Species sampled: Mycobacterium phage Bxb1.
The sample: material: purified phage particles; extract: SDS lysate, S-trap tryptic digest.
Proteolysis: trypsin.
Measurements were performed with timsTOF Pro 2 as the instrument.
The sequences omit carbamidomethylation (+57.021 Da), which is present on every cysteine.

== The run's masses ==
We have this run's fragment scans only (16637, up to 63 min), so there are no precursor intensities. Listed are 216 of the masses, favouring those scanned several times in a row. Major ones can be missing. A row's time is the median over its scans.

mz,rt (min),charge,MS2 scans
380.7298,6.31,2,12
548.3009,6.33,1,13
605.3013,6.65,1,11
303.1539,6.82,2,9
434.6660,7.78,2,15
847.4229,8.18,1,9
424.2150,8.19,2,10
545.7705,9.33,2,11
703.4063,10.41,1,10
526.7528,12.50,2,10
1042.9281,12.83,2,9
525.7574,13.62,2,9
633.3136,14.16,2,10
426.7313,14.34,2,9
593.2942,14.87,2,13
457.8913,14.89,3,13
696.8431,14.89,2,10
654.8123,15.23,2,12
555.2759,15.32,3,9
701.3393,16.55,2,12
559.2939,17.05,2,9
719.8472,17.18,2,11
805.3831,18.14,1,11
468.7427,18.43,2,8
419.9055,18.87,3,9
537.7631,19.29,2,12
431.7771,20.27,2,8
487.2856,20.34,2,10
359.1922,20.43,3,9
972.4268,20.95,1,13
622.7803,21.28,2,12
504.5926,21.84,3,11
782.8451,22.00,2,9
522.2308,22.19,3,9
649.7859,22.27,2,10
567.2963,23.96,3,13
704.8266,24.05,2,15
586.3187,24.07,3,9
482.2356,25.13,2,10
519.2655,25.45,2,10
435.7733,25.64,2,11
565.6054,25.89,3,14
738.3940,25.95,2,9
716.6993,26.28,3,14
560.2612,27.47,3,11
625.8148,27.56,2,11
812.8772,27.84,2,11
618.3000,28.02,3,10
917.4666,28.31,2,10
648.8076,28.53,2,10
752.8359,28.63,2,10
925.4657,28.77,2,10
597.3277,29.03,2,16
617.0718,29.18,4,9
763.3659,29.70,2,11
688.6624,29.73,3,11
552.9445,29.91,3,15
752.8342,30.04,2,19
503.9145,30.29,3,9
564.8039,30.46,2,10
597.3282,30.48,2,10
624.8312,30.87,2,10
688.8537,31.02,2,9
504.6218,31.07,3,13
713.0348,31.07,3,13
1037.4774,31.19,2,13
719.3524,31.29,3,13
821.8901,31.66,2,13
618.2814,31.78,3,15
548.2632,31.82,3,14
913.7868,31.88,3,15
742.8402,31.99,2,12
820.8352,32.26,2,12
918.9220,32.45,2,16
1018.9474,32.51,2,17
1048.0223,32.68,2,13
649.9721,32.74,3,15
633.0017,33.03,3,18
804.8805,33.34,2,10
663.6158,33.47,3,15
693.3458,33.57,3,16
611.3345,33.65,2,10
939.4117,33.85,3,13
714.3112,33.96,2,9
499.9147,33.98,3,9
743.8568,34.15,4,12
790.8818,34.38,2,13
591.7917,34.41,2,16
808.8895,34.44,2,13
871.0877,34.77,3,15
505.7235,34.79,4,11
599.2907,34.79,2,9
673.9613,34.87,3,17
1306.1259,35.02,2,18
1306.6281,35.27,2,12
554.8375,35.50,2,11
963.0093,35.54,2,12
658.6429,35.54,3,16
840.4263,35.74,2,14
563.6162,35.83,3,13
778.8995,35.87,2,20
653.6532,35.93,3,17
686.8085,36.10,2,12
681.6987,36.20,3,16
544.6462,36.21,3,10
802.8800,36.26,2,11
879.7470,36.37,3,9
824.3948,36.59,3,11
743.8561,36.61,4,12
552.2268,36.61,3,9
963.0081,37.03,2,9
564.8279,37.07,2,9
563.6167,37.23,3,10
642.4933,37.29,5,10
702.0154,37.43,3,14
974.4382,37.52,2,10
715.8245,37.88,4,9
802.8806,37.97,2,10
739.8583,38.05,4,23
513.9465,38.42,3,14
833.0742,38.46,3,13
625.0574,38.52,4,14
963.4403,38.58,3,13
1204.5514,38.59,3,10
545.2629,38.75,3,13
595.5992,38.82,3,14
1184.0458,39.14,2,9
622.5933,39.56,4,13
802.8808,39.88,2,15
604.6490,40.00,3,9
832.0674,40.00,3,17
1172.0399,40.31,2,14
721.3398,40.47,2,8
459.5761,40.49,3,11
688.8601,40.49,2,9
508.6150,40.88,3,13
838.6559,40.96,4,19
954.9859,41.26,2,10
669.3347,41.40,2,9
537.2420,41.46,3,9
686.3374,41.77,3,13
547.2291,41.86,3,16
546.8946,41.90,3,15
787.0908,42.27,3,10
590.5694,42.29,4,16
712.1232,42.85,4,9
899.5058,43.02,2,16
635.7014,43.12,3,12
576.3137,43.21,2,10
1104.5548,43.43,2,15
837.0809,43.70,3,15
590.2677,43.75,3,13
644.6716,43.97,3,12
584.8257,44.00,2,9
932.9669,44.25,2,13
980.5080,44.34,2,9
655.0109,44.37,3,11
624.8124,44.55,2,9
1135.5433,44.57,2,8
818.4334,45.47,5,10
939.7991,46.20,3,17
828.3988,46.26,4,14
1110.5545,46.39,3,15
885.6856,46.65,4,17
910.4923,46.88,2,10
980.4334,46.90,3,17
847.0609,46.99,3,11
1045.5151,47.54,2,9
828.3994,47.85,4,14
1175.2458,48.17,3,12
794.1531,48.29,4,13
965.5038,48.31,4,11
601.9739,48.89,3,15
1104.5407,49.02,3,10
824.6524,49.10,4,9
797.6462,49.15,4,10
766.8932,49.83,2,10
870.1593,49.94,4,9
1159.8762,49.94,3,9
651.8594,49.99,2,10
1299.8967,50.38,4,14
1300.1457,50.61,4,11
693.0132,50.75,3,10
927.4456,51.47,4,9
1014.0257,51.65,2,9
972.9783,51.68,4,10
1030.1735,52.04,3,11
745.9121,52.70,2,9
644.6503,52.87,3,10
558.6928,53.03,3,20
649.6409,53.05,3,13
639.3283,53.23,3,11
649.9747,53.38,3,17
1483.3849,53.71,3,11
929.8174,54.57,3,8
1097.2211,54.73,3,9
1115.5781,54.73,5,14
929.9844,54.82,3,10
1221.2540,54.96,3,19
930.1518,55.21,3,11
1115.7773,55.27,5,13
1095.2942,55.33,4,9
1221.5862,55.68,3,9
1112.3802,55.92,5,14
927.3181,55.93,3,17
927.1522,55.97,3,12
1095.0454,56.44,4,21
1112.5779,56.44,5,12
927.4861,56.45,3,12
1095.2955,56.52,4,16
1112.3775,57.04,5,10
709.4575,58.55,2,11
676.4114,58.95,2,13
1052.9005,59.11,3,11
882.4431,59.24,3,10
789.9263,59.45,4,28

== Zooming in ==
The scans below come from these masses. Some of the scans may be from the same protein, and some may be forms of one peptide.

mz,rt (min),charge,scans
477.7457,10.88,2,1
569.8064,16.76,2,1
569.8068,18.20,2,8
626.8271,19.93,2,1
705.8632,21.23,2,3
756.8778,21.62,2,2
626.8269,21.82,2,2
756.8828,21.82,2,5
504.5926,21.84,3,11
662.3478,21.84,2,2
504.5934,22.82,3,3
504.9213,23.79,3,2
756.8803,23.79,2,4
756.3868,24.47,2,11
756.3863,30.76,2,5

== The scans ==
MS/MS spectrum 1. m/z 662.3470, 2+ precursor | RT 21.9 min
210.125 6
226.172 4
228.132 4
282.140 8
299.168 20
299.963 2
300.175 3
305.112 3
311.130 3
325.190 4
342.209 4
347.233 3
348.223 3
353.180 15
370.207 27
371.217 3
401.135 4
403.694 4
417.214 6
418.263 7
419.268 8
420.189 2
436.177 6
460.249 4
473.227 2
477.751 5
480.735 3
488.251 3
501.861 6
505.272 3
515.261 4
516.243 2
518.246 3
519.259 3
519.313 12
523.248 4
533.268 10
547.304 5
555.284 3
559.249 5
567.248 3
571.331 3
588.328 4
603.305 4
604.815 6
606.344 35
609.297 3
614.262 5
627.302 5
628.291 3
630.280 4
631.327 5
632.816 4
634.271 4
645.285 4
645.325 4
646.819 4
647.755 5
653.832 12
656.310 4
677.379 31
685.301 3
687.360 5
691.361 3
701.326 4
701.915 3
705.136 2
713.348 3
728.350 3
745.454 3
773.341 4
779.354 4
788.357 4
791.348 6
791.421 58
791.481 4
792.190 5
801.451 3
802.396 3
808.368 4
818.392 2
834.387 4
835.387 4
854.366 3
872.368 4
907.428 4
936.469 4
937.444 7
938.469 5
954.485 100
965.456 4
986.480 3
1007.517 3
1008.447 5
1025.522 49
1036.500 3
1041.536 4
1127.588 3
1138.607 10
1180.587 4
Match: ANIAYNASTATVK
Estimated probability: 0.98
Protein: Major capsid protein (14, Q9B0A7)
Assignments: 347.233 [y(3)], 418.263 [y(4)], 519.313 [y(5)], 606.344 [y(6)], 677.379 [y(7)], 791.421 [y(8)], 954.485 [y(9)], 477.751 [y(9)^2+], 1025.522 [y(10)], 1138.607 [y(11)], 299.168 [b(3)], 370.207 [b(4)], 533.268 [b(5)], 588.328 [y(6)-H2O], 936.469 [y(9)-H2O], 1007.517 [y(10)-H2O], 282.140 [b(3)-NH3], 353.180 [b(4)-NH3], 515.261 [b(5)-H2O], 516.243 [b(5)-NH3], 630.280 [b(6)-NH3], 701.326 [b(7)-NH3], 788.357 [b(8)-NH3], 505.272 [a(5)], 653.832 [precursor-NH3^2+], 228.132 [int. NI], 420.189 [int. AYNA]

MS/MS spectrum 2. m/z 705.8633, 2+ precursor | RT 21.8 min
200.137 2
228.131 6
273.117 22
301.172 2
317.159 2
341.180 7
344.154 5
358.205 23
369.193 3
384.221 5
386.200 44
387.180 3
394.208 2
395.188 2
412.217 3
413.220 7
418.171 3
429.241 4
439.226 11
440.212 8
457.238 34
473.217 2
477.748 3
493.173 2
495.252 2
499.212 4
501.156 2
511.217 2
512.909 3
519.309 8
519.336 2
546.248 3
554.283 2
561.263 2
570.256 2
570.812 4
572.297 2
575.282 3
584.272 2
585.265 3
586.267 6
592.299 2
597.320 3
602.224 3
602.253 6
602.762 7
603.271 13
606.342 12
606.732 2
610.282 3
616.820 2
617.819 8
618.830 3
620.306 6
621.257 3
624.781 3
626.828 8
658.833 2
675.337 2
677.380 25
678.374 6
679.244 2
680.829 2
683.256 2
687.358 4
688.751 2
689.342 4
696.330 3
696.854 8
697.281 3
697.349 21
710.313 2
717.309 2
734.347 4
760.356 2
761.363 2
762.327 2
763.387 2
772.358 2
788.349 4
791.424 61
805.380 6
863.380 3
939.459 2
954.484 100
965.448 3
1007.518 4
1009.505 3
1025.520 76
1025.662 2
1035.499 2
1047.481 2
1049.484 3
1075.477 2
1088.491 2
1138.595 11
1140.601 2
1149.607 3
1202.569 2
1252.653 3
Against scan 1, the neutral mass is about 87.03 Da heavier. Recurring here: that scan's y(5), y(6), y(7), y(8), y(9), y(9)^2+, y(10) and y(11). Shifted by that mass: that scan's b(3) to 386.200 (b(4) here), b(4) to 457.238 (b(5) here), b(5) to 620.306 (b(6) here).
Match: SANIAYNASTATVK
Estimated probability: 0.99
Protein: Major capsid protein (14, Q9B0A7)
Assignments: 519.309 [y(5)], 606.342 [y(6)], 677.380 [y(7)], 791.424 [y(8)], 954.484 [y(9)], 477.748 [y(9)^2+], 1025.520 [y(10)], 1138.595 [y(11)], 1252.653 [y(12)], 626.828 [y(12)^2+], 273.117 [b(3)], 386.200 [b(4)], 457.238 [b(5)], 620.306 [b(6)], 734.347 [b(7)], 805.380 [b(8)], 1007.518 [y(10)-H2O], 617.819 [y(12)-H2O^2+], 439.226 [b(5)-H2O], 440.212 [b(5)-NH3], 603.271 [b(6)-NH3], 717.309 [b(7)-NH3], 788.349 [b(8)-NH3], 1047.481 [b(11)-NH3], 358.205 [a(4)], 429.241 [a(5)], 696.854 [precursor-H2O^2+], 697.349 [precursor-NH3^2+], 200.137 [int. NI-CO], 228.131 [int. NI]

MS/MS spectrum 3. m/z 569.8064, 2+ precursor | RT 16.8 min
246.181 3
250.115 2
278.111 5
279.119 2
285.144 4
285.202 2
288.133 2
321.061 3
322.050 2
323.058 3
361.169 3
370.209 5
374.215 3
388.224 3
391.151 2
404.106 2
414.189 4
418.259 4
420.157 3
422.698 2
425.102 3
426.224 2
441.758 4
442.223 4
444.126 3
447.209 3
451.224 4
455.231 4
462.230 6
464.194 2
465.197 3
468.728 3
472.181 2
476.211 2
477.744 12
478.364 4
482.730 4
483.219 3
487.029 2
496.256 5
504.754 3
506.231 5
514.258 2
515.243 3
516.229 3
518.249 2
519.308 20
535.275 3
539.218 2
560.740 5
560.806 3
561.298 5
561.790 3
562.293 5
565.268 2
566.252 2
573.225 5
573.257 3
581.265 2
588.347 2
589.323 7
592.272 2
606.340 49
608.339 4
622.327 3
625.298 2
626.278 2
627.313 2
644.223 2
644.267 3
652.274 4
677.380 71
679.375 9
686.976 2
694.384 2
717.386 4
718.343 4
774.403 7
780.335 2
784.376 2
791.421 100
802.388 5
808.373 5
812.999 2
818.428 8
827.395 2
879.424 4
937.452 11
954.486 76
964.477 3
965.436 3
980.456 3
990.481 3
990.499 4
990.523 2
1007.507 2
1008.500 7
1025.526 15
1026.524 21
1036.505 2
Relative to scan 1, the neutral mass is about 185.08 Da lighter. The peaks in common include scan 1's y(4), y(5), y(6), y(7), y(8), y(9), y(9)^2+ and y(10).
Match: IAYNASTATVK
Estimated probability: 0.99
Protein: Major capsid protein (14, Q9B0A7)
Assignments: 246.181 [y(2)], 418.259 [y(4)], 519.308 [y(5)], 606.340 [y(6)], 677.380 [y(7)], 791.421 [y(8)], 954.486 [y(9)], 477.744 [y(9)^2+], 1025.526 [y(10)], 462.230 [b(4)], 589.323 [y(6)-NH3], 774.403 [y(8)-NH3], 937.452 [y(9)-NH3], 1007.507 [y(10)-H2O], 1008.500 [y(10)-NH3], 504.754 [y(10)-NH3^2+], 560.806 [precursor-H2O^2+], 561.298 [precursor-NH3^2+], 250.115 [int. YN-CO], 278.111 [int. YN], 361.169 [int. STAT]

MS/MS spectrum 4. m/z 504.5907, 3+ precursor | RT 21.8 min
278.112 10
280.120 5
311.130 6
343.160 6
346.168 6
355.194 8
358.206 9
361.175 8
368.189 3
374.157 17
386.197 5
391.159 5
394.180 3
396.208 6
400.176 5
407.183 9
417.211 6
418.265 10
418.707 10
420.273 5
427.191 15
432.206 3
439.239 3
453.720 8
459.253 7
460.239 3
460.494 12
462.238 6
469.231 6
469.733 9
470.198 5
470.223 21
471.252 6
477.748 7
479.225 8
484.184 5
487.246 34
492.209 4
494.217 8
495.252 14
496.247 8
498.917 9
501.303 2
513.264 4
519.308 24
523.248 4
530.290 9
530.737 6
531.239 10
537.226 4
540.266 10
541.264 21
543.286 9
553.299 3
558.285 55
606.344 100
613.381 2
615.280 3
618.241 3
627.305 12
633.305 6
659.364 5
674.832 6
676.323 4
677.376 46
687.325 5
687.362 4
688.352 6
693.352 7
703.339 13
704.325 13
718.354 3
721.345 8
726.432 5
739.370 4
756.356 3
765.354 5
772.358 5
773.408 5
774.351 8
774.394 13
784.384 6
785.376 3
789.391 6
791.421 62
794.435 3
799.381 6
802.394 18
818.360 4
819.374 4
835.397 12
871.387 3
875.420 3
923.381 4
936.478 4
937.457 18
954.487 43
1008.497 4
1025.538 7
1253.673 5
Compared with scan 2, the neutral mass is about 101.04 Da heavier. Shared peaks include that scan's y(5), y(6), y(7), y(8), y(9), y(9)^2+ and y(10). Moved by the same mass: that scan's b(4) to 487.246 (b(5) here), b(5) to 558.285 (b(6) here), b(6) to 721.345 (b(7) here), b(7) to 835.397 (b(8) here).
Match: TSANIAYNASTATVK
Estimated probability: 0.99
Protein: Major capsid protein (14, Q9B0A7)
Assignments: 418.265 [y(4)], 519.308 [y(5)], 606.344 [y(6)], 677.376 [y(7)], 791.421 [y(8)], 396.208 [y(8)^2+], 954.487 [y(9)], 477.748 [y(9)^2+], 1025.538 [y(10)], 513.264 [y(10)^2+], 487.246 [b(5)], 558.285 [b(6)], 721.345 [b(7)], 835.397 [b(8)], 501.303 [y(5)-H2O], 659.364 [y(7)-H2O], 773.408 [y(8)-H2O], 774.394 [y(8)-NH3], 936.478 [y(9)-H2O], 937.457 [y(9)-NH3], 469.231 [y(9)-NH3^2+], 1008.497 [y(10)-NH3], 470.223 [b(5)-NH3], 540.266 [b(6)-H2O], 541.264 [b(6)-NH3], 703.339 [b(7)-H2O], 704.325 [b(7)-NH3], 818.360 [b(8)-NH3], 459.253 [a(5)], 530.290 [a(6)], 693.352 [a(7)], 498.917 [precursor-NH3^3+], 278.112 [int. YN]

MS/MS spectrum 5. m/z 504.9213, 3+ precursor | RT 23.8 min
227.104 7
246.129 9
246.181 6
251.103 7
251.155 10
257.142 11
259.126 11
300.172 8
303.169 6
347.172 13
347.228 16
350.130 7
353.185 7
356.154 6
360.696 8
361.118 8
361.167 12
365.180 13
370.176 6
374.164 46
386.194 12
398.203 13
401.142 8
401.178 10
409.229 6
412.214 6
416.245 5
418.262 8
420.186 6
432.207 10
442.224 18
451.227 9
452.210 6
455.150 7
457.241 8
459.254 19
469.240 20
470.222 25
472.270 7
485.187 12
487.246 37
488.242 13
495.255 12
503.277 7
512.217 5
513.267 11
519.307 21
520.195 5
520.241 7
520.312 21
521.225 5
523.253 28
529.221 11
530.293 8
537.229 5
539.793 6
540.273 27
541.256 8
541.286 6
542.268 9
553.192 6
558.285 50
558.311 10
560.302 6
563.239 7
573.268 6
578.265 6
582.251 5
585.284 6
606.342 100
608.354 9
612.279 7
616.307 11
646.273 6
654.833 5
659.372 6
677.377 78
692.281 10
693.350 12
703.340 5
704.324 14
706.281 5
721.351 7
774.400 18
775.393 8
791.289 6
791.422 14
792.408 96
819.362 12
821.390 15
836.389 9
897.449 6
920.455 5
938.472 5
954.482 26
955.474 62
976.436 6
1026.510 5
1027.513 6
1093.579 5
Relative to scan 4, the neutral mass is about 0.99 Da heavier. Recurring here: that scan's b(5), b(6), b(7), y(4), y(5), y(6) and y(7). Shifted by that mass: scan 4's b(8) to 836.389, y(8) to 792.408, y(9) to 955.474, y(10) to 1026.510.
Match: TSANIAYN(deam)ASTATVK
Estimated probability: 0.98
Protein: Major capsid protein (14, Q9B0A7)
Assignments: 246.181 [y(2)], 347.228 [y(3)], 418.262 [y(4)], 519.307 [y(5)], 606.342 [y(6)], 677.377 [y(7)], 792.408 [y(8)], 955.474 [y(9)], 1026.510 [y(10)], 442.224 [y(13)^3+], 374.164 [b(4)], 487.246 [b(5)], 558.285 [b(6)], 721.351 [b(7)], 836.389 [b(8)], 251.155 [y(5)-H2O^2+], 659.372 [y(7)-H2O], 774.400 [y(8)-H2O], 775.393 [y(8)-NH3], 356.154 [b(4)-H2O], 469.240 [b(5)-H2O], 470.222 [b(5)-NH3], 540.273 [b(6)-H2O], 541.256 [b(6)-NH3], 703.340 [b(7)-H2O], 704.324 [b(7)-NH3], 819.362 [b(8)-NH3], 976.436 [b(10)-H2O], 459.254 [a(5)], 530.293 [a(6)], 693.350 [a(7)], 350.130 [int. AYN(deam)], 1027.513 [y(10) M+1]

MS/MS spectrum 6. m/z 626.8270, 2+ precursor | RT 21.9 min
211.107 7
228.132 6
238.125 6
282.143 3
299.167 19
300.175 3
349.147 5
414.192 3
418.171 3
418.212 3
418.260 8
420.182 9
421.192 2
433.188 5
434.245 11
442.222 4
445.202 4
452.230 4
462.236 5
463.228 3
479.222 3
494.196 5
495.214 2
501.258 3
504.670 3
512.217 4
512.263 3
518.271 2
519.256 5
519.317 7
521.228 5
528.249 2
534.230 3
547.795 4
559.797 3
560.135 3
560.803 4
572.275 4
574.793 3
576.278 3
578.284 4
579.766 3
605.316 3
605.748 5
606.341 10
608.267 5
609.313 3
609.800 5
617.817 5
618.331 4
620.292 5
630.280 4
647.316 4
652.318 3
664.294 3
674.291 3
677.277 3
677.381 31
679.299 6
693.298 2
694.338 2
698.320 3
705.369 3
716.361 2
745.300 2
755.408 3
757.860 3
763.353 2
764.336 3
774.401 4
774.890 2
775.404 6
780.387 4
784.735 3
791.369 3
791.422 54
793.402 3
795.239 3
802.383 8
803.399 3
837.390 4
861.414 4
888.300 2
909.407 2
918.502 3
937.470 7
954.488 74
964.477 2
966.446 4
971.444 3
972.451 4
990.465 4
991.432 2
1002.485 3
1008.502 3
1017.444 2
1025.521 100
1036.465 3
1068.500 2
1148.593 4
Against scan 1, the neutral mass is about 71.04 Da lighter. The peaks in common include that scan's y(4), y(5), y(6), y(7), y(8), y(9) and y(10). Moved by the same mass: that scan's b(3) to 228.132 (b(2) here), b(4) to 299.167 (b(3) here), b(5) to 462.236 (b(4) here).
Match: NIAYNASTATVK
Estimated probability: 0.99
Protein: Major capsid protein (14, Q9B0A7)
Assignments: 418.260 [y(4)], 519.317 [y(5)], 606.341 [y(6)], 677.381 [y(7)], 791.422 [y(8)], 954.488 [y(9)], 1025.521 [y(10)], 228.132 [b(2)], 299.167 [b(3)], 462.236 [b(4)], 576.278 [b(5)], 647.316 [b(6)], 774.401 [y(8)-NH3], 937.470 [y(9)-NH3], 1008.502 [y(10)-NH3], 560.803 [y(11)-H2O^2+], 211.107 [b(2)-NH3], 282.143 [b(3)-NH3], 445.202 [b(4)-NH3], 630.280 [b(6)-NH3], 990.465 [b(10)-NH3], 617.817 [precursor-H2O^2+], 349.147 [int. AYN]

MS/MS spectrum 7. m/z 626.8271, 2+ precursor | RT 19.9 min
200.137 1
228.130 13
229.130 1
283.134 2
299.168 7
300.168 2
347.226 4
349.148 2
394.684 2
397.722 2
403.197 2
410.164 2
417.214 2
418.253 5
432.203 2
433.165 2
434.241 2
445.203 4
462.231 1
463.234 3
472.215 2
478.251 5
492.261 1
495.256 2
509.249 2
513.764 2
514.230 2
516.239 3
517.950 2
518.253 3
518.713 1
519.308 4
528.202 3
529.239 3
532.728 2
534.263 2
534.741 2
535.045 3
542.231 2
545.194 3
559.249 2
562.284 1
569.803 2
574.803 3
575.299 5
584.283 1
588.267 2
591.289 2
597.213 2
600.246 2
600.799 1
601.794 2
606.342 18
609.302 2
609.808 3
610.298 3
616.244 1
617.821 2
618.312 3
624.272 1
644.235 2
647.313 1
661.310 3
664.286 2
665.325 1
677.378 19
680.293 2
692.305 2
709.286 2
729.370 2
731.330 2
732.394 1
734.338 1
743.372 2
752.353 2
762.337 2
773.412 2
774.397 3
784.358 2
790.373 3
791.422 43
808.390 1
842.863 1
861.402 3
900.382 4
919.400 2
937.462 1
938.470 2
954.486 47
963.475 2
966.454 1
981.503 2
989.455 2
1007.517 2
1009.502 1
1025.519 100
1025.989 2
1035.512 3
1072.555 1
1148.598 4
Same precursor as scan 6, but 2 min earlier. Shared peaks include that scan's b(4), b(6), y(5), y(6), y(7), y(8), y(9) and y(10).
Match: NIAYNASTATVK
Estimated probability: 0.99
Protein: Major capsid protein (14, Q9B0A7)
Assignments: 347.226 [y(3)], 519.308 [y(5)], 606.342 [y(6)], 677.378 [y(7)], 791.422 [y(8)], 954.486 [y(9)], 1025.519 [y(10)], 569.803 [y(11)^2+], 228.130 [b(2)], 299.168 [b(3)], 462.231 [b(4)], 647.313 [b(6)], 734.338 [b(7)], 773.412 [y(8)-H2O], 774.397 [y(8)-NH3], 937.462 [y(9)-NH3], 1007.517 [y(10)-H2O], 445.203 [b(4)-NH3], 559.249 [b(5)-NH3], 989.455 [b(10)-H2O], 200.137 [a(2)], 617.821 [precursor-H2O^2+], 618.312 [precursor-NH3^2+], 349.148 [int. AYN], 938.470 [y(9)-NH3 M+1]

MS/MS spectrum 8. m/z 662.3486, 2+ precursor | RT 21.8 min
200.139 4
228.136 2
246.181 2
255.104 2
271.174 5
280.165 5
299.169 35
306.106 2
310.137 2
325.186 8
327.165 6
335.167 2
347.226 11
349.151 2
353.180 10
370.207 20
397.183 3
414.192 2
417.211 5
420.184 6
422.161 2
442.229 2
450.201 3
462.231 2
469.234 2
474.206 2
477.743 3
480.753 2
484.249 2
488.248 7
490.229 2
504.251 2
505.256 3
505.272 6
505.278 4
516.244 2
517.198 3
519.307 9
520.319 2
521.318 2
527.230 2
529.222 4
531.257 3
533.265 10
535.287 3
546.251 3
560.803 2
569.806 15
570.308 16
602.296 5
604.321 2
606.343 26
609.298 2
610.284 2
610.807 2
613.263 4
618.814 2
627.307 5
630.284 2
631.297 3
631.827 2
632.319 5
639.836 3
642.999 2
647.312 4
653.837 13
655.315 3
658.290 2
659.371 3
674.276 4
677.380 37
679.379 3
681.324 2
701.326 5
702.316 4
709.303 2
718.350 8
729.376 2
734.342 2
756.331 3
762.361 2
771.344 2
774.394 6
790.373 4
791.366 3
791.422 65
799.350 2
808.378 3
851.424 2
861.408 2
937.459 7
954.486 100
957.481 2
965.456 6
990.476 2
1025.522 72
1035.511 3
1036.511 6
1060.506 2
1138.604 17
The same precursor as scan 1 and at about the same time. Shared peaks include that scan's y(5), y(6), y(7), y(8), y(9), y(9)^2+, y(10) and y(11).
Match: ANIAYNASTATVK
Estimated probability: 0.99
Protein: Major capsid protein (14, Q9B0A7)
Assignments: 246.181 [y(2)], 347.226 [y(3)], 519.307 [y(5)], 606.343 [y(6)], 677.380 [y(7)], 791.422 [y(8)], 954.486 [y(9)], 477.743 [y(9)^2+], 1025.522 [y(10)], 1138.604 [y(11)], 569.806 [y(11)^2+], 299.169 [b(3)], 370.207 [b(4)], 533.265 [b(5)], 647.312 [b(6)], 718.350 [b(7)], 659.371 [y(7)-H2O], 774.394 [y(8)-NH3], 937.459 [y(9)-NH3], 469.234 [y(9)-NH3^2+], 560.803 [y(11)-H2O^2+], 353.180 [b(4)-NH3], 516.244 [b(5)-NH3], 630.284 [b(6)-NH3], 701.326 [b(7)-NH3], 1060.506 [b(11)-H2O], 271.174 [a(3)], 505.272 [a(5)], 653.837 [precursor-NH3^2+], 349.151 [int. AYN], 420.184 [int. AYNA], 462.231 [int. NIAY], 570.308 [y(11)^2+ M+1]

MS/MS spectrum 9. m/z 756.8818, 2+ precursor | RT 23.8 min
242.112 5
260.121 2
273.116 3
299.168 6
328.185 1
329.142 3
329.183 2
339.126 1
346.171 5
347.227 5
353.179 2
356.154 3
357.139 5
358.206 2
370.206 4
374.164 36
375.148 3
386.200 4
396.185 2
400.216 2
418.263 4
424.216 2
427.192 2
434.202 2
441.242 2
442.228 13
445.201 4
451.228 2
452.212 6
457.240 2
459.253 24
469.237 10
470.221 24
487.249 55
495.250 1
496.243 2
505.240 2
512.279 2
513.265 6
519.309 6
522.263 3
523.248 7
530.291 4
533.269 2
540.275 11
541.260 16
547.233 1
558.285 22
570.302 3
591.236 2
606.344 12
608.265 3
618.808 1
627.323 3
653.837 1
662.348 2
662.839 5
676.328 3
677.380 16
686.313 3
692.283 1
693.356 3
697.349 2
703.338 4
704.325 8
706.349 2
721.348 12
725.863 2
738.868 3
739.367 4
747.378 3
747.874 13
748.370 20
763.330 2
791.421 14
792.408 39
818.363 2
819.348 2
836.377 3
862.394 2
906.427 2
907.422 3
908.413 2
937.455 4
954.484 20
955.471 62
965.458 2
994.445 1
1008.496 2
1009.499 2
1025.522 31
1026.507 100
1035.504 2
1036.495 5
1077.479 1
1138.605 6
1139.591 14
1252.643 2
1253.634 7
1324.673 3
Same neutral mass as scan 5, at another charge and at about the same time. Shared peaks include that scan's y(3), y(4), y(5), y(6), y(7), y(8), y(9) and y(10).
Match: TSANIAYN(deam)ASTATVK
Estimated probability: 0.99
Protein: Major capsid protein (14, Q9B0A7)
Assignments: 347.227 [y(3)], 418.263 [y(4)], 519.309 [y(5)], 606.344 [y(6)], 677.380 [y(7)], 792.408 [y(8)], 955.471 [y(9)], 1026.507 [y(10)], 1139.591 [y(11)], 570.302 [y(11)^2+], 1253.634 [y(12)], 627.323 [y(12)^2+], 1324.673 [y(13)], 662.839 [y(13)^2+], 706.349 [y(14)^2+], 260.121 [b(3)], 374.164 [b(4)], 487.249 [b(5)], 558.285 [b(6)], 721.348 [b(7)], 836.377 [b(8)], 907.422 [b(9)], 994.445 [b(10)], 937.455 [y(9)-H2O], 1008.496 [y(10)-H2O], 505.240 [y(10)-NH3^2+], 618.808 [y(12)-NH3^2+], 653.837 [y(13)-H2O^2+], 697.349 [y(14)-H2O^2+], 242.112 [b(3)-H2O], 356.154 [b(4)-H2O], 357.139 [b(4)-NH3], 469.237 [b(5)-H2O], 470.221 [b(5)-NH3], 540.275 [b(6)-H2O], 541.260 [b(6)-NH3], 703.338 [b(7)-H2O], 704.325 [b(7)-NH3], 818.363 [b(8)-H2O], 819.348 [b(8)-NH3], 1077.479 [b(11)-H2O], 346.171 [a(4)], 459.253 [a(5)], 530.291 [a(6)], 693.356 [a(7)], 747.874 [precursor-H2O^2+], 748.370 [precursor-NH3^2+], 273.116 [int. SAN], 299.168 [int. ANI], 370.206 [int. ANIA], 375.148 [int. N(deam)AST], 386.200 [int. SANI], 1009.499 [y(10)-H2O M+1]

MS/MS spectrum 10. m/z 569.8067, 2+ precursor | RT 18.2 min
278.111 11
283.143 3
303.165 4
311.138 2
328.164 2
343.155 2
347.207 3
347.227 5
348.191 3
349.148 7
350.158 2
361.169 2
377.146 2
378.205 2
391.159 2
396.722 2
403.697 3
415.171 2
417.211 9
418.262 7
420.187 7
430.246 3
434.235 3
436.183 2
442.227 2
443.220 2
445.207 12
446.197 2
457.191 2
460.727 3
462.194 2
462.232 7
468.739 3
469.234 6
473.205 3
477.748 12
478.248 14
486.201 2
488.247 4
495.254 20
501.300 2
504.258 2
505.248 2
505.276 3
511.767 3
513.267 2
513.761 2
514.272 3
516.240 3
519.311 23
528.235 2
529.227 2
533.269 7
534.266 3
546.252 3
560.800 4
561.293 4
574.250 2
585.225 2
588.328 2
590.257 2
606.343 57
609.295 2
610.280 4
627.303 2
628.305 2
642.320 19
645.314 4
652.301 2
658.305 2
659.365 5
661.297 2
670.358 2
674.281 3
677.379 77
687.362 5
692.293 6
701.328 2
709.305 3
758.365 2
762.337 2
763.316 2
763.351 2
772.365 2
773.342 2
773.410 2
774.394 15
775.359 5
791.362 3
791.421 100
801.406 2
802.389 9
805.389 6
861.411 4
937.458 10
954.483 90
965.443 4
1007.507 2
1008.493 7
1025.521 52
The same precursor as scan 3. Shared peaks include that scan's y(4), y(5), y(6), y(7), y(8), y(9), y(9)^2+ and y(10).
Match: IAYNASTATVK
Estimated probability: 0.99
Protein: Major capsid protein (14, Q9B0A7)
Assignments: 347.227 [y(3)], 418.262 [y(4)], 519.311 [y(5)], 606.343 [y(6)], 677.379 [y(7)], 791.421 [y(8)], 954.483 [y(9)], 477.748 [y(9)^2+], 1025.521 [y(10)], 513.267 [y(10)^2+], 348.191 [b(3)], 462.232 [b(4)], 533.269 [b(5)], 501.300 [y(5)-H2O], 588.328 [y(6)-H2O], 659.365 [y(7)-H2O], 773.410 [y(8)-H2O], 774.394 [y(8)-NH3], 937.458 [y(9)-NH3], 468.739 [y(9)-H2O^2+], 469.234 [y(9)-NH3^2+], 1007.507 [y(10)-H2O], 1008.493 [y(10)-NH3], 504.258 [y(10)-H2O^2+], 445.207 [b(4)-NH3], 516.240 [b(5)-NH3], 775.359 [b(8)-NH3], 434.235 [a(4)], 505.276 [a(5)], 560.800 [precursor-H2O^2+], 561.293 [precursor-NH3^2+], 278.111 [int. YN], 349.148 [int. AYN], 361.169 [int. STAT], 420.187 [int. AYNA], 436.183 [int. YNAS]

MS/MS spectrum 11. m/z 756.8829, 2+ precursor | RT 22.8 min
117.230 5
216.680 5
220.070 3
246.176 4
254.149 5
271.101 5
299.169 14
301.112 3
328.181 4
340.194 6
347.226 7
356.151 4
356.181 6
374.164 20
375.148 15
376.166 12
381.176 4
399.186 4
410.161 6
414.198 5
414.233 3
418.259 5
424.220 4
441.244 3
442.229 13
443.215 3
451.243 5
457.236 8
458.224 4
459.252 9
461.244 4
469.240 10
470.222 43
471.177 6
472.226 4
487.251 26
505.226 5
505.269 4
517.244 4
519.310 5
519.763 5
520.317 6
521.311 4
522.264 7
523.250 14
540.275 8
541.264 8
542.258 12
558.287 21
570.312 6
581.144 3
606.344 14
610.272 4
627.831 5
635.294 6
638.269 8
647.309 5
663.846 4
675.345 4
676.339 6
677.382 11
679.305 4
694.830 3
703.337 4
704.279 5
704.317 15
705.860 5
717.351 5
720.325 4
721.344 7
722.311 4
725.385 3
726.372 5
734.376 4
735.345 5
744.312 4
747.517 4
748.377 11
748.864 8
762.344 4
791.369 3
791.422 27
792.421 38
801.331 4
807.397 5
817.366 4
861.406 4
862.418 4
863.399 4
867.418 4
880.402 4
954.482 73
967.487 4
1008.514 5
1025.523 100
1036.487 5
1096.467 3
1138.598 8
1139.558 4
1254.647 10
Match: TSANIAYNASTATVK picked at isotope +1
Estimated probability: 0.90
Protein: Major capsid protein (14, Q9B0A7)
Assignments: 246.176 [y(2)], 347.226 [y(3)], 418.259 [y(4)], 519.310 [y(5)], 606.344 [y(6)], 677.382 [y(7)], 791.422 [y(8)], 954.482 [y(9)], 1025.523 [y(10)], 1138.598 [y(11)], 705.860 [y(14)^2+], 374.164 [b(4)], 487.251 [b(5)], 558.287 [b(6)], 721.344 [b(7)], 1008.514 [y(10)-NH3], 356.151 [b(4)-H2O], 469.240 [b(5)-H2O], 470.222 [b(5)-NH3], 540.275 [b(6)-H2O], 541.264 [b(6)-NH3], 703.337 [b(7)-H2O], 704.317 [b(7)-NH3], 817.366 [b(8)-H2O], 459.252 [a(5)], 299.169 [int. ANI], 520.317 [y(5) M+1], 792.421 [y(8) M+1]

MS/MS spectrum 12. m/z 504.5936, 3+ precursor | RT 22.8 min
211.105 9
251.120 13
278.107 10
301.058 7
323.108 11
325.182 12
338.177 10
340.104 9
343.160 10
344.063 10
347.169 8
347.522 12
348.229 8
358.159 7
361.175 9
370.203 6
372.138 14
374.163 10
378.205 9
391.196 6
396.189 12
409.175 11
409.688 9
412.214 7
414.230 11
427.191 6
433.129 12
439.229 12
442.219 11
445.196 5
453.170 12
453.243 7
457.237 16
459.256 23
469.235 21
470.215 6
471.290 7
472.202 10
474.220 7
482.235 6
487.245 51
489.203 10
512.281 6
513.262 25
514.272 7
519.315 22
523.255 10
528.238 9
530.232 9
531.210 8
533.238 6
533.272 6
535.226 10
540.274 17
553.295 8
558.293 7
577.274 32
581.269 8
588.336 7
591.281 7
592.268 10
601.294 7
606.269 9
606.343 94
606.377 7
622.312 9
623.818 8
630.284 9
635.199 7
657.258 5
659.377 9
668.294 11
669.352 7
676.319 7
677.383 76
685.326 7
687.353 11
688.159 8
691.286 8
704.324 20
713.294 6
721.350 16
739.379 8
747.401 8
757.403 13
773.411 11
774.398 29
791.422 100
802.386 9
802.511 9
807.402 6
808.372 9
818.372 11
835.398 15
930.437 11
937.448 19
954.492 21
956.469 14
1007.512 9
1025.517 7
Same precursor as scan 4. The peaks in common include that scan's b(8), y(5), y(6), y(7), y(8), y(9), y(10) and y(10)^2+.
Match: TSANIAYNASTATVK
Estimated probability: 0.99
Protein: Major capsid protein (14, Q9B0A7)
Assignments: 519.315 [y(5)], 606.343 [y(6)], 677.383 [y(7)], 791.422 [y(8)], 954.492 [y(9)], 1025.517 [y(10)], 513.262 [y(10)^2+], 374.163 [b(4)], 487.245 [b(5)], 558.293 [b(6)], 721.350 [b(7)], 835.398 [b(8)], 588.336 [y(6)-H2O], 659.377 [y(7)-H2O], 773.411 [y(8)-H2O], 774.398 [y(8)-NH3], 937.448 [y(9)-NH3], 1007.512 [y(10)-H2O], 469.235 [b(5)-H2O], 470.215 [b(5)-NH3], 540.274 [b(6)-H2O], 704.324 [b(7)-NH3], 818.372 [b(8)-NH3], 459.256 [a(5)], 807.402 [a(8)]

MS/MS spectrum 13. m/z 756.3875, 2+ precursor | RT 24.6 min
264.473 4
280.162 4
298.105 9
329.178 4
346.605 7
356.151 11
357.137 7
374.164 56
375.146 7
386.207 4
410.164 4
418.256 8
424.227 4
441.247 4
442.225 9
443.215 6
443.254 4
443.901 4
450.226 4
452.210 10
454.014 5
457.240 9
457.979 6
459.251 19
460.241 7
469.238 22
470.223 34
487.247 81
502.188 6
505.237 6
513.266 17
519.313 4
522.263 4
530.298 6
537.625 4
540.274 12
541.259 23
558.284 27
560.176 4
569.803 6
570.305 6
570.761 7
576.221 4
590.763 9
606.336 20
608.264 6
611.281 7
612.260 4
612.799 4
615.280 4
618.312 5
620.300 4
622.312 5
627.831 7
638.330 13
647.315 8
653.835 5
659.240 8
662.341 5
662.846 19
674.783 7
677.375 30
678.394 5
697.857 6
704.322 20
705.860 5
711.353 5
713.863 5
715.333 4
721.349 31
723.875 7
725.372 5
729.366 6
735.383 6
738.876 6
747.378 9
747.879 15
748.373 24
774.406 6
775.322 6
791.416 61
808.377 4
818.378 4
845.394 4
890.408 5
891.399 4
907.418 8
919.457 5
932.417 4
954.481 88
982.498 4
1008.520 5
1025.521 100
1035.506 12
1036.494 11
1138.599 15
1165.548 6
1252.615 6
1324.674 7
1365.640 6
Same neutral mass as scan 12, at another charge, but 2 min later. Shared peaks include scan 12's b(7), y(5), y(6), y(7), y(8), y(9), y(10) and y(10)^2+.
Match: TSANIAYNASTATVK
Estimated probability: 0.99
Protein: Major capsid protein (14, Q9B0A7)
Assignments: 418.256 [y(4)], 519.313 [y(5)], 606.336 [y(6)], 677.375 [y(7)], 791.416 [y(8)], 954.481 [y(9)], 1025.521 [y(10)], 513.266 [y(10)^2+], 1138.599 [y(11)], 569.803 [y(11)^2+], 662.341 [y(13)^2+], 705.860 [y(14)^2+], 374.164 [b(4)], 487.247 [b(5)], 558.284 [b(6)], 721.349 [b(7)], 1165.548 [b(12)], 1365.640 [b(14)], 774.406 [y(8)-NH3], 618.312 [y(12)-NH3^2+], 653.835 [y(13)-NH3^2+], 356.151 [b(4)-H2O], 357.137 [b(4)-NH3], 469.238 [b(5)-H2O], 470.223 [b(5)-NH3], 540.274 [b(6)-H2O], 541.259 [b(6)-NH3], 704.322 [b(7)-NH3], 818.378 [b(8)-NH3], 459.251 [a(5)], 747.378 [precursor-H2O^2+], 747.879 [precursor-NH3^2+], 570.305 [y(11)^2+ M+1]

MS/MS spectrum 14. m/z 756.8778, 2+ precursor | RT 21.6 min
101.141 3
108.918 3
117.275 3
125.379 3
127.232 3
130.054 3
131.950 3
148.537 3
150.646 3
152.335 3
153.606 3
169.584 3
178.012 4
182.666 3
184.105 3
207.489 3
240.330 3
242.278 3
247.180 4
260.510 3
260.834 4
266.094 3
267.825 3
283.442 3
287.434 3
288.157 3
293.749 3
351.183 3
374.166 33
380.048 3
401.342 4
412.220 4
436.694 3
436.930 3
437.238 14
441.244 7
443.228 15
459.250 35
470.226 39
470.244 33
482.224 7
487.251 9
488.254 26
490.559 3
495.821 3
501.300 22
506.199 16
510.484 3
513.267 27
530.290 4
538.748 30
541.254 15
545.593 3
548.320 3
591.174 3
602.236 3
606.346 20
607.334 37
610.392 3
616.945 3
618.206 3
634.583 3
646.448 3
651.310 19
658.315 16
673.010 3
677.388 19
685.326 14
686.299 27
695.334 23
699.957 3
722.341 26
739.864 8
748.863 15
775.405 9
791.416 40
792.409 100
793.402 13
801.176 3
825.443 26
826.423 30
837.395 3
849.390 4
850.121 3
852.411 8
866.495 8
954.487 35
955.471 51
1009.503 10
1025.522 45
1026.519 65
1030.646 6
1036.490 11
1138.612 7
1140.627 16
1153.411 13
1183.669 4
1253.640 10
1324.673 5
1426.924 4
Match: TSANIAYN(deam)ASTATVK
Estimated probability: 0.40
Competing matches: TSAN(deam)IAYNASTATVK [0.15]
The fragments leave the site open.
Protein: Major capsid protein (14, Q9B0A7), if the peptide is right
Assignments, taking the likeliest candidate: 606.346 [y(6)], 677.388 [y(7)], 792.409 [y(8)], 955.471 [y(9)], 1253.640 [y(12)], 1324.673 [y(13)], 374.166 [b(4)], 487.251 [b(5)], 501.300 [y(5)-H2O], 470.226 [b(5)-NH3]

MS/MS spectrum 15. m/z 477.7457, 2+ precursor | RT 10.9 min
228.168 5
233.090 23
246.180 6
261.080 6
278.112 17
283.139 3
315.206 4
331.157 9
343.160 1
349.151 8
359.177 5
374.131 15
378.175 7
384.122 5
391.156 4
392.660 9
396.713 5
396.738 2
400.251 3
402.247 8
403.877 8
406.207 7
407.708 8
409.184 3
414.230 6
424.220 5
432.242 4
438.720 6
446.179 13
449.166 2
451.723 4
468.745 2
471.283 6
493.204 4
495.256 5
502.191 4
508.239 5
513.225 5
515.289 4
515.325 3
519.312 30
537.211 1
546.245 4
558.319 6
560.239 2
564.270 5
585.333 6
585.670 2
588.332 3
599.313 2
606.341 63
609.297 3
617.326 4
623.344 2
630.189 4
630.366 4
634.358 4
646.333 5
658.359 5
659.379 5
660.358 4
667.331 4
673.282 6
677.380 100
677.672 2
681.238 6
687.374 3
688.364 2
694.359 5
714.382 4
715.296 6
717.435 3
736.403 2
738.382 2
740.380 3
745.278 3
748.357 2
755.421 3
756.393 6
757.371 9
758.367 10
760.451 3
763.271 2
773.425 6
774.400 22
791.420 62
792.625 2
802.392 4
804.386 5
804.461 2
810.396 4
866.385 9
Against scan 3, this peptide measures about 184.12 Da lighter. The peaks in common include scan 3's y(2), y(5), y(6), y(7) and y(8). Moved by the same mass: scan 3's b(4) to 278.112 (b(2) here).
Match: YNASTATVK
Estimated probability: 0.99
Protein: Major capsid protein (14, Q9B0A7)
Assignments: 246.180 [y(2)], 519.312 [y(5)], 606.341 [y(6)], 677.380 [y(7)], 791.420 [y(8)], 278.112 [b(2)], 349.151 [b(3)], 228.168 [y(2)-H2O], 400.251 [y(4)-H2O], 588.332 [y(6)-H2O], 660.358 [y(7)-NH3], 774.400 [y(8)-NH3], 468.745 [precursor-H2O^2+], 331.157 [int. ASTA]

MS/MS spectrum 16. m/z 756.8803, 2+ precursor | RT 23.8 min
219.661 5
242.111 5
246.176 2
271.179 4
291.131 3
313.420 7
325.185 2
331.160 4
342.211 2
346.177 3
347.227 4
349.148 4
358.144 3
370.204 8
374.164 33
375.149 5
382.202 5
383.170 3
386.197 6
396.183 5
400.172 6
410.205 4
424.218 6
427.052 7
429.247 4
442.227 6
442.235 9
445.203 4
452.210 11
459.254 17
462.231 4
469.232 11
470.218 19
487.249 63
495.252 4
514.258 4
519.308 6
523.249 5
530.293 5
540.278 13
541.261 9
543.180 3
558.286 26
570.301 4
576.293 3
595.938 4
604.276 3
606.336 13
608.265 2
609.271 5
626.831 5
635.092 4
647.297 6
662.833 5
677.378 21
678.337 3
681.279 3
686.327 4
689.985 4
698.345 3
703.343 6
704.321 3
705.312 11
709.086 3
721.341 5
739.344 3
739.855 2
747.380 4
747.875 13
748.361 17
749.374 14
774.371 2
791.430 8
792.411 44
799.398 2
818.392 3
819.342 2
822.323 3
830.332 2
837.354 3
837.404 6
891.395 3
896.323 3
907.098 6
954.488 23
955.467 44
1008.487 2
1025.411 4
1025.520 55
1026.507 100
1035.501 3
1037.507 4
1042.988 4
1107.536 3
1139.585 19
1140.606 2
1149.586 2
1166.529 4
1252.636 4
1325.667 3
Same precursor as scan 9 and at about the same time. Recurring here: that scan's y(6), y(7), y(8), y(9), y(10), y(11), y(11)^2+ and y(13)^2+.
Match: TSANIAYN(deam)ASTATVK
Estimated probability: 0.99
Protein: Major capsid protein (14, Q9B0A7)
Assignments: 246.176 [y(2)], 347.227 [y(3)], 519.308 [y(5)], 606.336 [y(6)], 677.378 [y(7)], 792.411 [y(8)], 955.467 [y(9)], 1026.507 [y(10)], 1139.585 [y(11)], 570.301 [y(11)^2+], 662.833 [y(13)^2+], 374.164 [b(4)], 487.249 [b(5)], 558.286 [b(6)], 721.341 [b(7)], 1166.529 [b(12)], 1008.487 [y(10)-H2O], 242.111 [b(3)-H2O], 469.232 [b(5)-H2O], 470.218 [b(5)-NH3], 540.278 [b(6)-H2O], 541.261 [b(6)-NH3], 703.343 [b(7)-H2O], 704.321 [b(7)-NH3], 819.342 [b(8)-NH3], 459.254 [a(5)], 530.293 [a(6)], 747.875 [precursor-H2O^2+], 748.361 [precursor-NH3^2+], 331.160 [int. ASTA], 370.204 [int. ANIA], 375.149 [int. N(deam)AST], 462.231 [int. NIAY]

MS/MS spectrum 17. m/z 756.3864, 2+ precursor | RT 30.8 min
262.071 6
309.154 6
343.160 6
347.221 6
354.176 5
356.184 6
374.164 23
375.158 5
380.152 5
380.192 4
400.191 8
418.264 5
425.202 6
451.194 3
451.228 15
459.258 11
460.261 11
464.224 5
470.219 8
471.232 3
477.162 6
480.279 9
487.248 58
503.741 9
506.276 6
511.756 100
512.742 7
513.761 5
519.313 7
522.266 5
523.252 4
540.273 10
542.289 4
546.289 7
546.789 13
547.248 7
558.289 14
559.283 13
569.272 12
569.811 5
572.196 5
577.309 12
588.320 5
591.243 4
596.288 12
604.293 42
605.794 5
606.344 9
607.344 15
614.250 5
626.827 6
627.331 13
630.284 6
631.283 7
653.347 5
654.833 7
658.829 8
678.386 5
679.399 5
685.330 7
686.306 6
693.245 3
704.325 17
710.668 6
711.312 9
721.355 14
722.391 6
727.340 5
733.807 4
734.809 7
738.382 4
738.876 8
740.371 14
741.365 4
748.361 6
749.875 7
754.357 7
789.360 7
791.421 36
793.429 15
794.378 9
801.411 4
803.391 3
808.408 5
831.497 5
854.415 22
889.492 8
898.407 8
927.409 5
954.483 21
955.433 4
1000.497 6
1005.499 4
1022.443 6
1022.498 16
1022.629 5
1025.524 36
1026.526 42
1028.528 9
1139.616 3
Same neutral mass as scan 12, at another charge, but 8 min later. Shared peaks include that scan's b(5), b(6), b(7), y(5), y(6), y(8), y(9) and y(10).
Match: TSANIAYNASTATVK
Estimated probability: 0.99
Protein: Major capsid protein (14, Q9B0A7)
Assignments: 418.264 [y(4)], 519.313 [y(5)], 606.344 [y(6)], 791.421 [y(8)], 954.483 [y(9)], 1025.524 [y(10)], 569.811 [y(11)^2+], 626.827 [y(12)^2+], 374.164 [b(4)], 487.248 [b(5)], 558.289 [b(6)], 721.355 [b(7)], 653.347 [y(13)-H2O^2+], 470.219 [b(5)-NH3], 540.273 [b(6)-H2O], 704.325 [b(7)-NH3], 459.258 [a(5)], 1026.526 [y(10) M+1]

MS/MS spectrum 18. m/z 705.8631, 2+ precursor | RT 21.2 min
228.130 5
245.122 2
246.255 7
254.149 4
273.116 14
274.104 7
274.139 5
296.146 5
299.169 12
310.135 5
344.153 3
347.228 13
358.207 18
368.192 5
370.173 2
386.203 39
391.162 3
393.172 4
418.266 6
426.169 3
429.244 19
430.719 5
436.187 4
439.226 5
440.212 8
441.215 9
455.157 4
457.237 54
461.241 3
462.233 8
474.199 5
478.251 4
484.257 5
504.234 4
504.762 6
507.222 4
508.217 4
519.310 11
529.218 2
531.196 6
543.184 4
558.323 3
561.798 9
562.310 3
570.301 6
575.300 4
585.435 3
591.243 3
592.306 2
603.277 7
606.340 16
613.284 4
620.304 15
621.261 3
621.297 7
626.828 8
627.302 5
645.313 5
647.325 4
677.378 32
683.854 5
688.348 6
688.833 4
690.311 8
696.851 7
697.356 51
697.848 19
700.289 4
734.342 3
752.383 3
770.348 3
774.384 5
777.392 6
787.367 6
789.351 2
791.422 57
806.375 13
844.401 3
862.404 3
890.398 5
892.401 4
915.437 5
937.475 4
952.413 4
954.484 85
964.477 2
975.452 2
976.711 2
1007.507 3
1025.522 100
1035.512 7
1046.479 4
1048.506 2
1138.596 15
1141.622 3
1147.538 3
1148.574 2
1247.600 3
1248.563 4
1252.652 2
The same precursor as scan 2. Shared peaks include that scan's y(6), y(7), y(8), y(9), y(10), y(11), y(12) and y(12)^2+.
Match: SANIAYNASTATVK
Estimated probability: 0.99
Protein: Major capsid protein (14, Q9B0A7)
Assignments: 347.228 [y(3)], 418.266 [y(4)], 519.310 [y(5)], 606.340 [y(6)], 677.378 [y(7)], 791.422 [y(8)], 954.484 [y(9)], 1025.522 [y(10)], 1138.596 [y(11)], 1252.652 [y(12)], 626.828 [y(12)^2+], 273.116 [b(3)], 386.203 [b(4)], 457.237 [b(5)], 620.304 [b(6)], 734.342 [b(7)], 892.401 [b(9)], 774.384 [y(8)-NH3], 937.475 [y(9)-NH3], 1007.507 [y(10)-H2O], 504.762 [y(10)-NH3^2+], 368.192 [b(4)-H2O], 439.226 [b(5)-H2O], 440.212 [b(5)-NH3], 603.277 [b(6)-NH3], 787.367 [b(8)-H2O], 975.452 [b(10)-H2O], 1046.479 [b(11)-H2O], 1147.538 [b(12)-H2O], 1247.600 [b(13)-NH3], 245.122 [a(3)], 358.207 [a(4)], 429.244 [a(5)], 592.306 [a(6)], 696.851 [precursor-H2O^2+], 697.356 [precursor-NH3^2+], 274.139 [int. TAT], 299.169 [int. ANI], 462.233 [int. NIAY]

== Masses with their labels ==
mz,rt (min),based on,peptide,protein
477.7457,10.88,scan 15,YNASTATVK,Major capsid protein (Q9B0A7)
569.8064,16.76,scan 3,IAYNASTATVK,Major capsid protein (Q9B0A7)
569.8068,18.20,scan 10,IAYNASTATVK,Major capsid protein (Q9B0A7)
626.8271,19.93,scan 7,NIAYNASTATVK,Major capsid protein (Q9B0A7)
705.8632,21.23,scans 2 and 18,SANIAYNASTATVK,Major capsid protein (Q9B0A7)
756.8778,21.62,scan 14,TSANIAYN(deam)ASTATVK (only a guess),"Major capsid protein (Q9B0A7), if the peptide is right"
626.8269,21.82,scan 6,NIAYNASTATVK,Major capsid protein (Q9B0A7)
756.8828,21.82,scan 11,TSANIAYNASTATVK picked at isotope +1,Major capsid protein (Q9B0A7)
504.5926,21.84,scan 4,TSANIAYNASTATVK,Major capsid protein (Q9B0A7)
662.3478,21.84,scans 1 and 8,ANIAYNASTATVK,Major capsid protein (Q9B0A7)
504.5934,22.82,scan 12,TSANIAYNASTATVK,Major capsid protein (Q9B0A7)
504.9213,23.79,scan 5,TSANIAYN(deam)ASTATVK,Major capsid protein (Q9B0A7)
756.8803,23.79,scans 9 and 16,TSANIAYN(deam)ASTATVK,Major capsid protein (Q9B0A7)
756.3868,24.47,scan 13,TSANIAYNASTATVK,Major capsid protein (Q9B0A7)
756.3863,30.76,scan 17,TSANIAYNASTATVK,Major capsid protein (Q9B0A7)

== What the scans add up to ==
- Scans 1, 2, 3, 4, 5, 6, 7, 8, 9, 10, 11, 12, 13, 15, 16, 17 and 18: 6 peptides of Major capsid protein (14, Q9B0A7). These scans cover residues 330-344 of its 397 residues. Scan 14 may belong here too.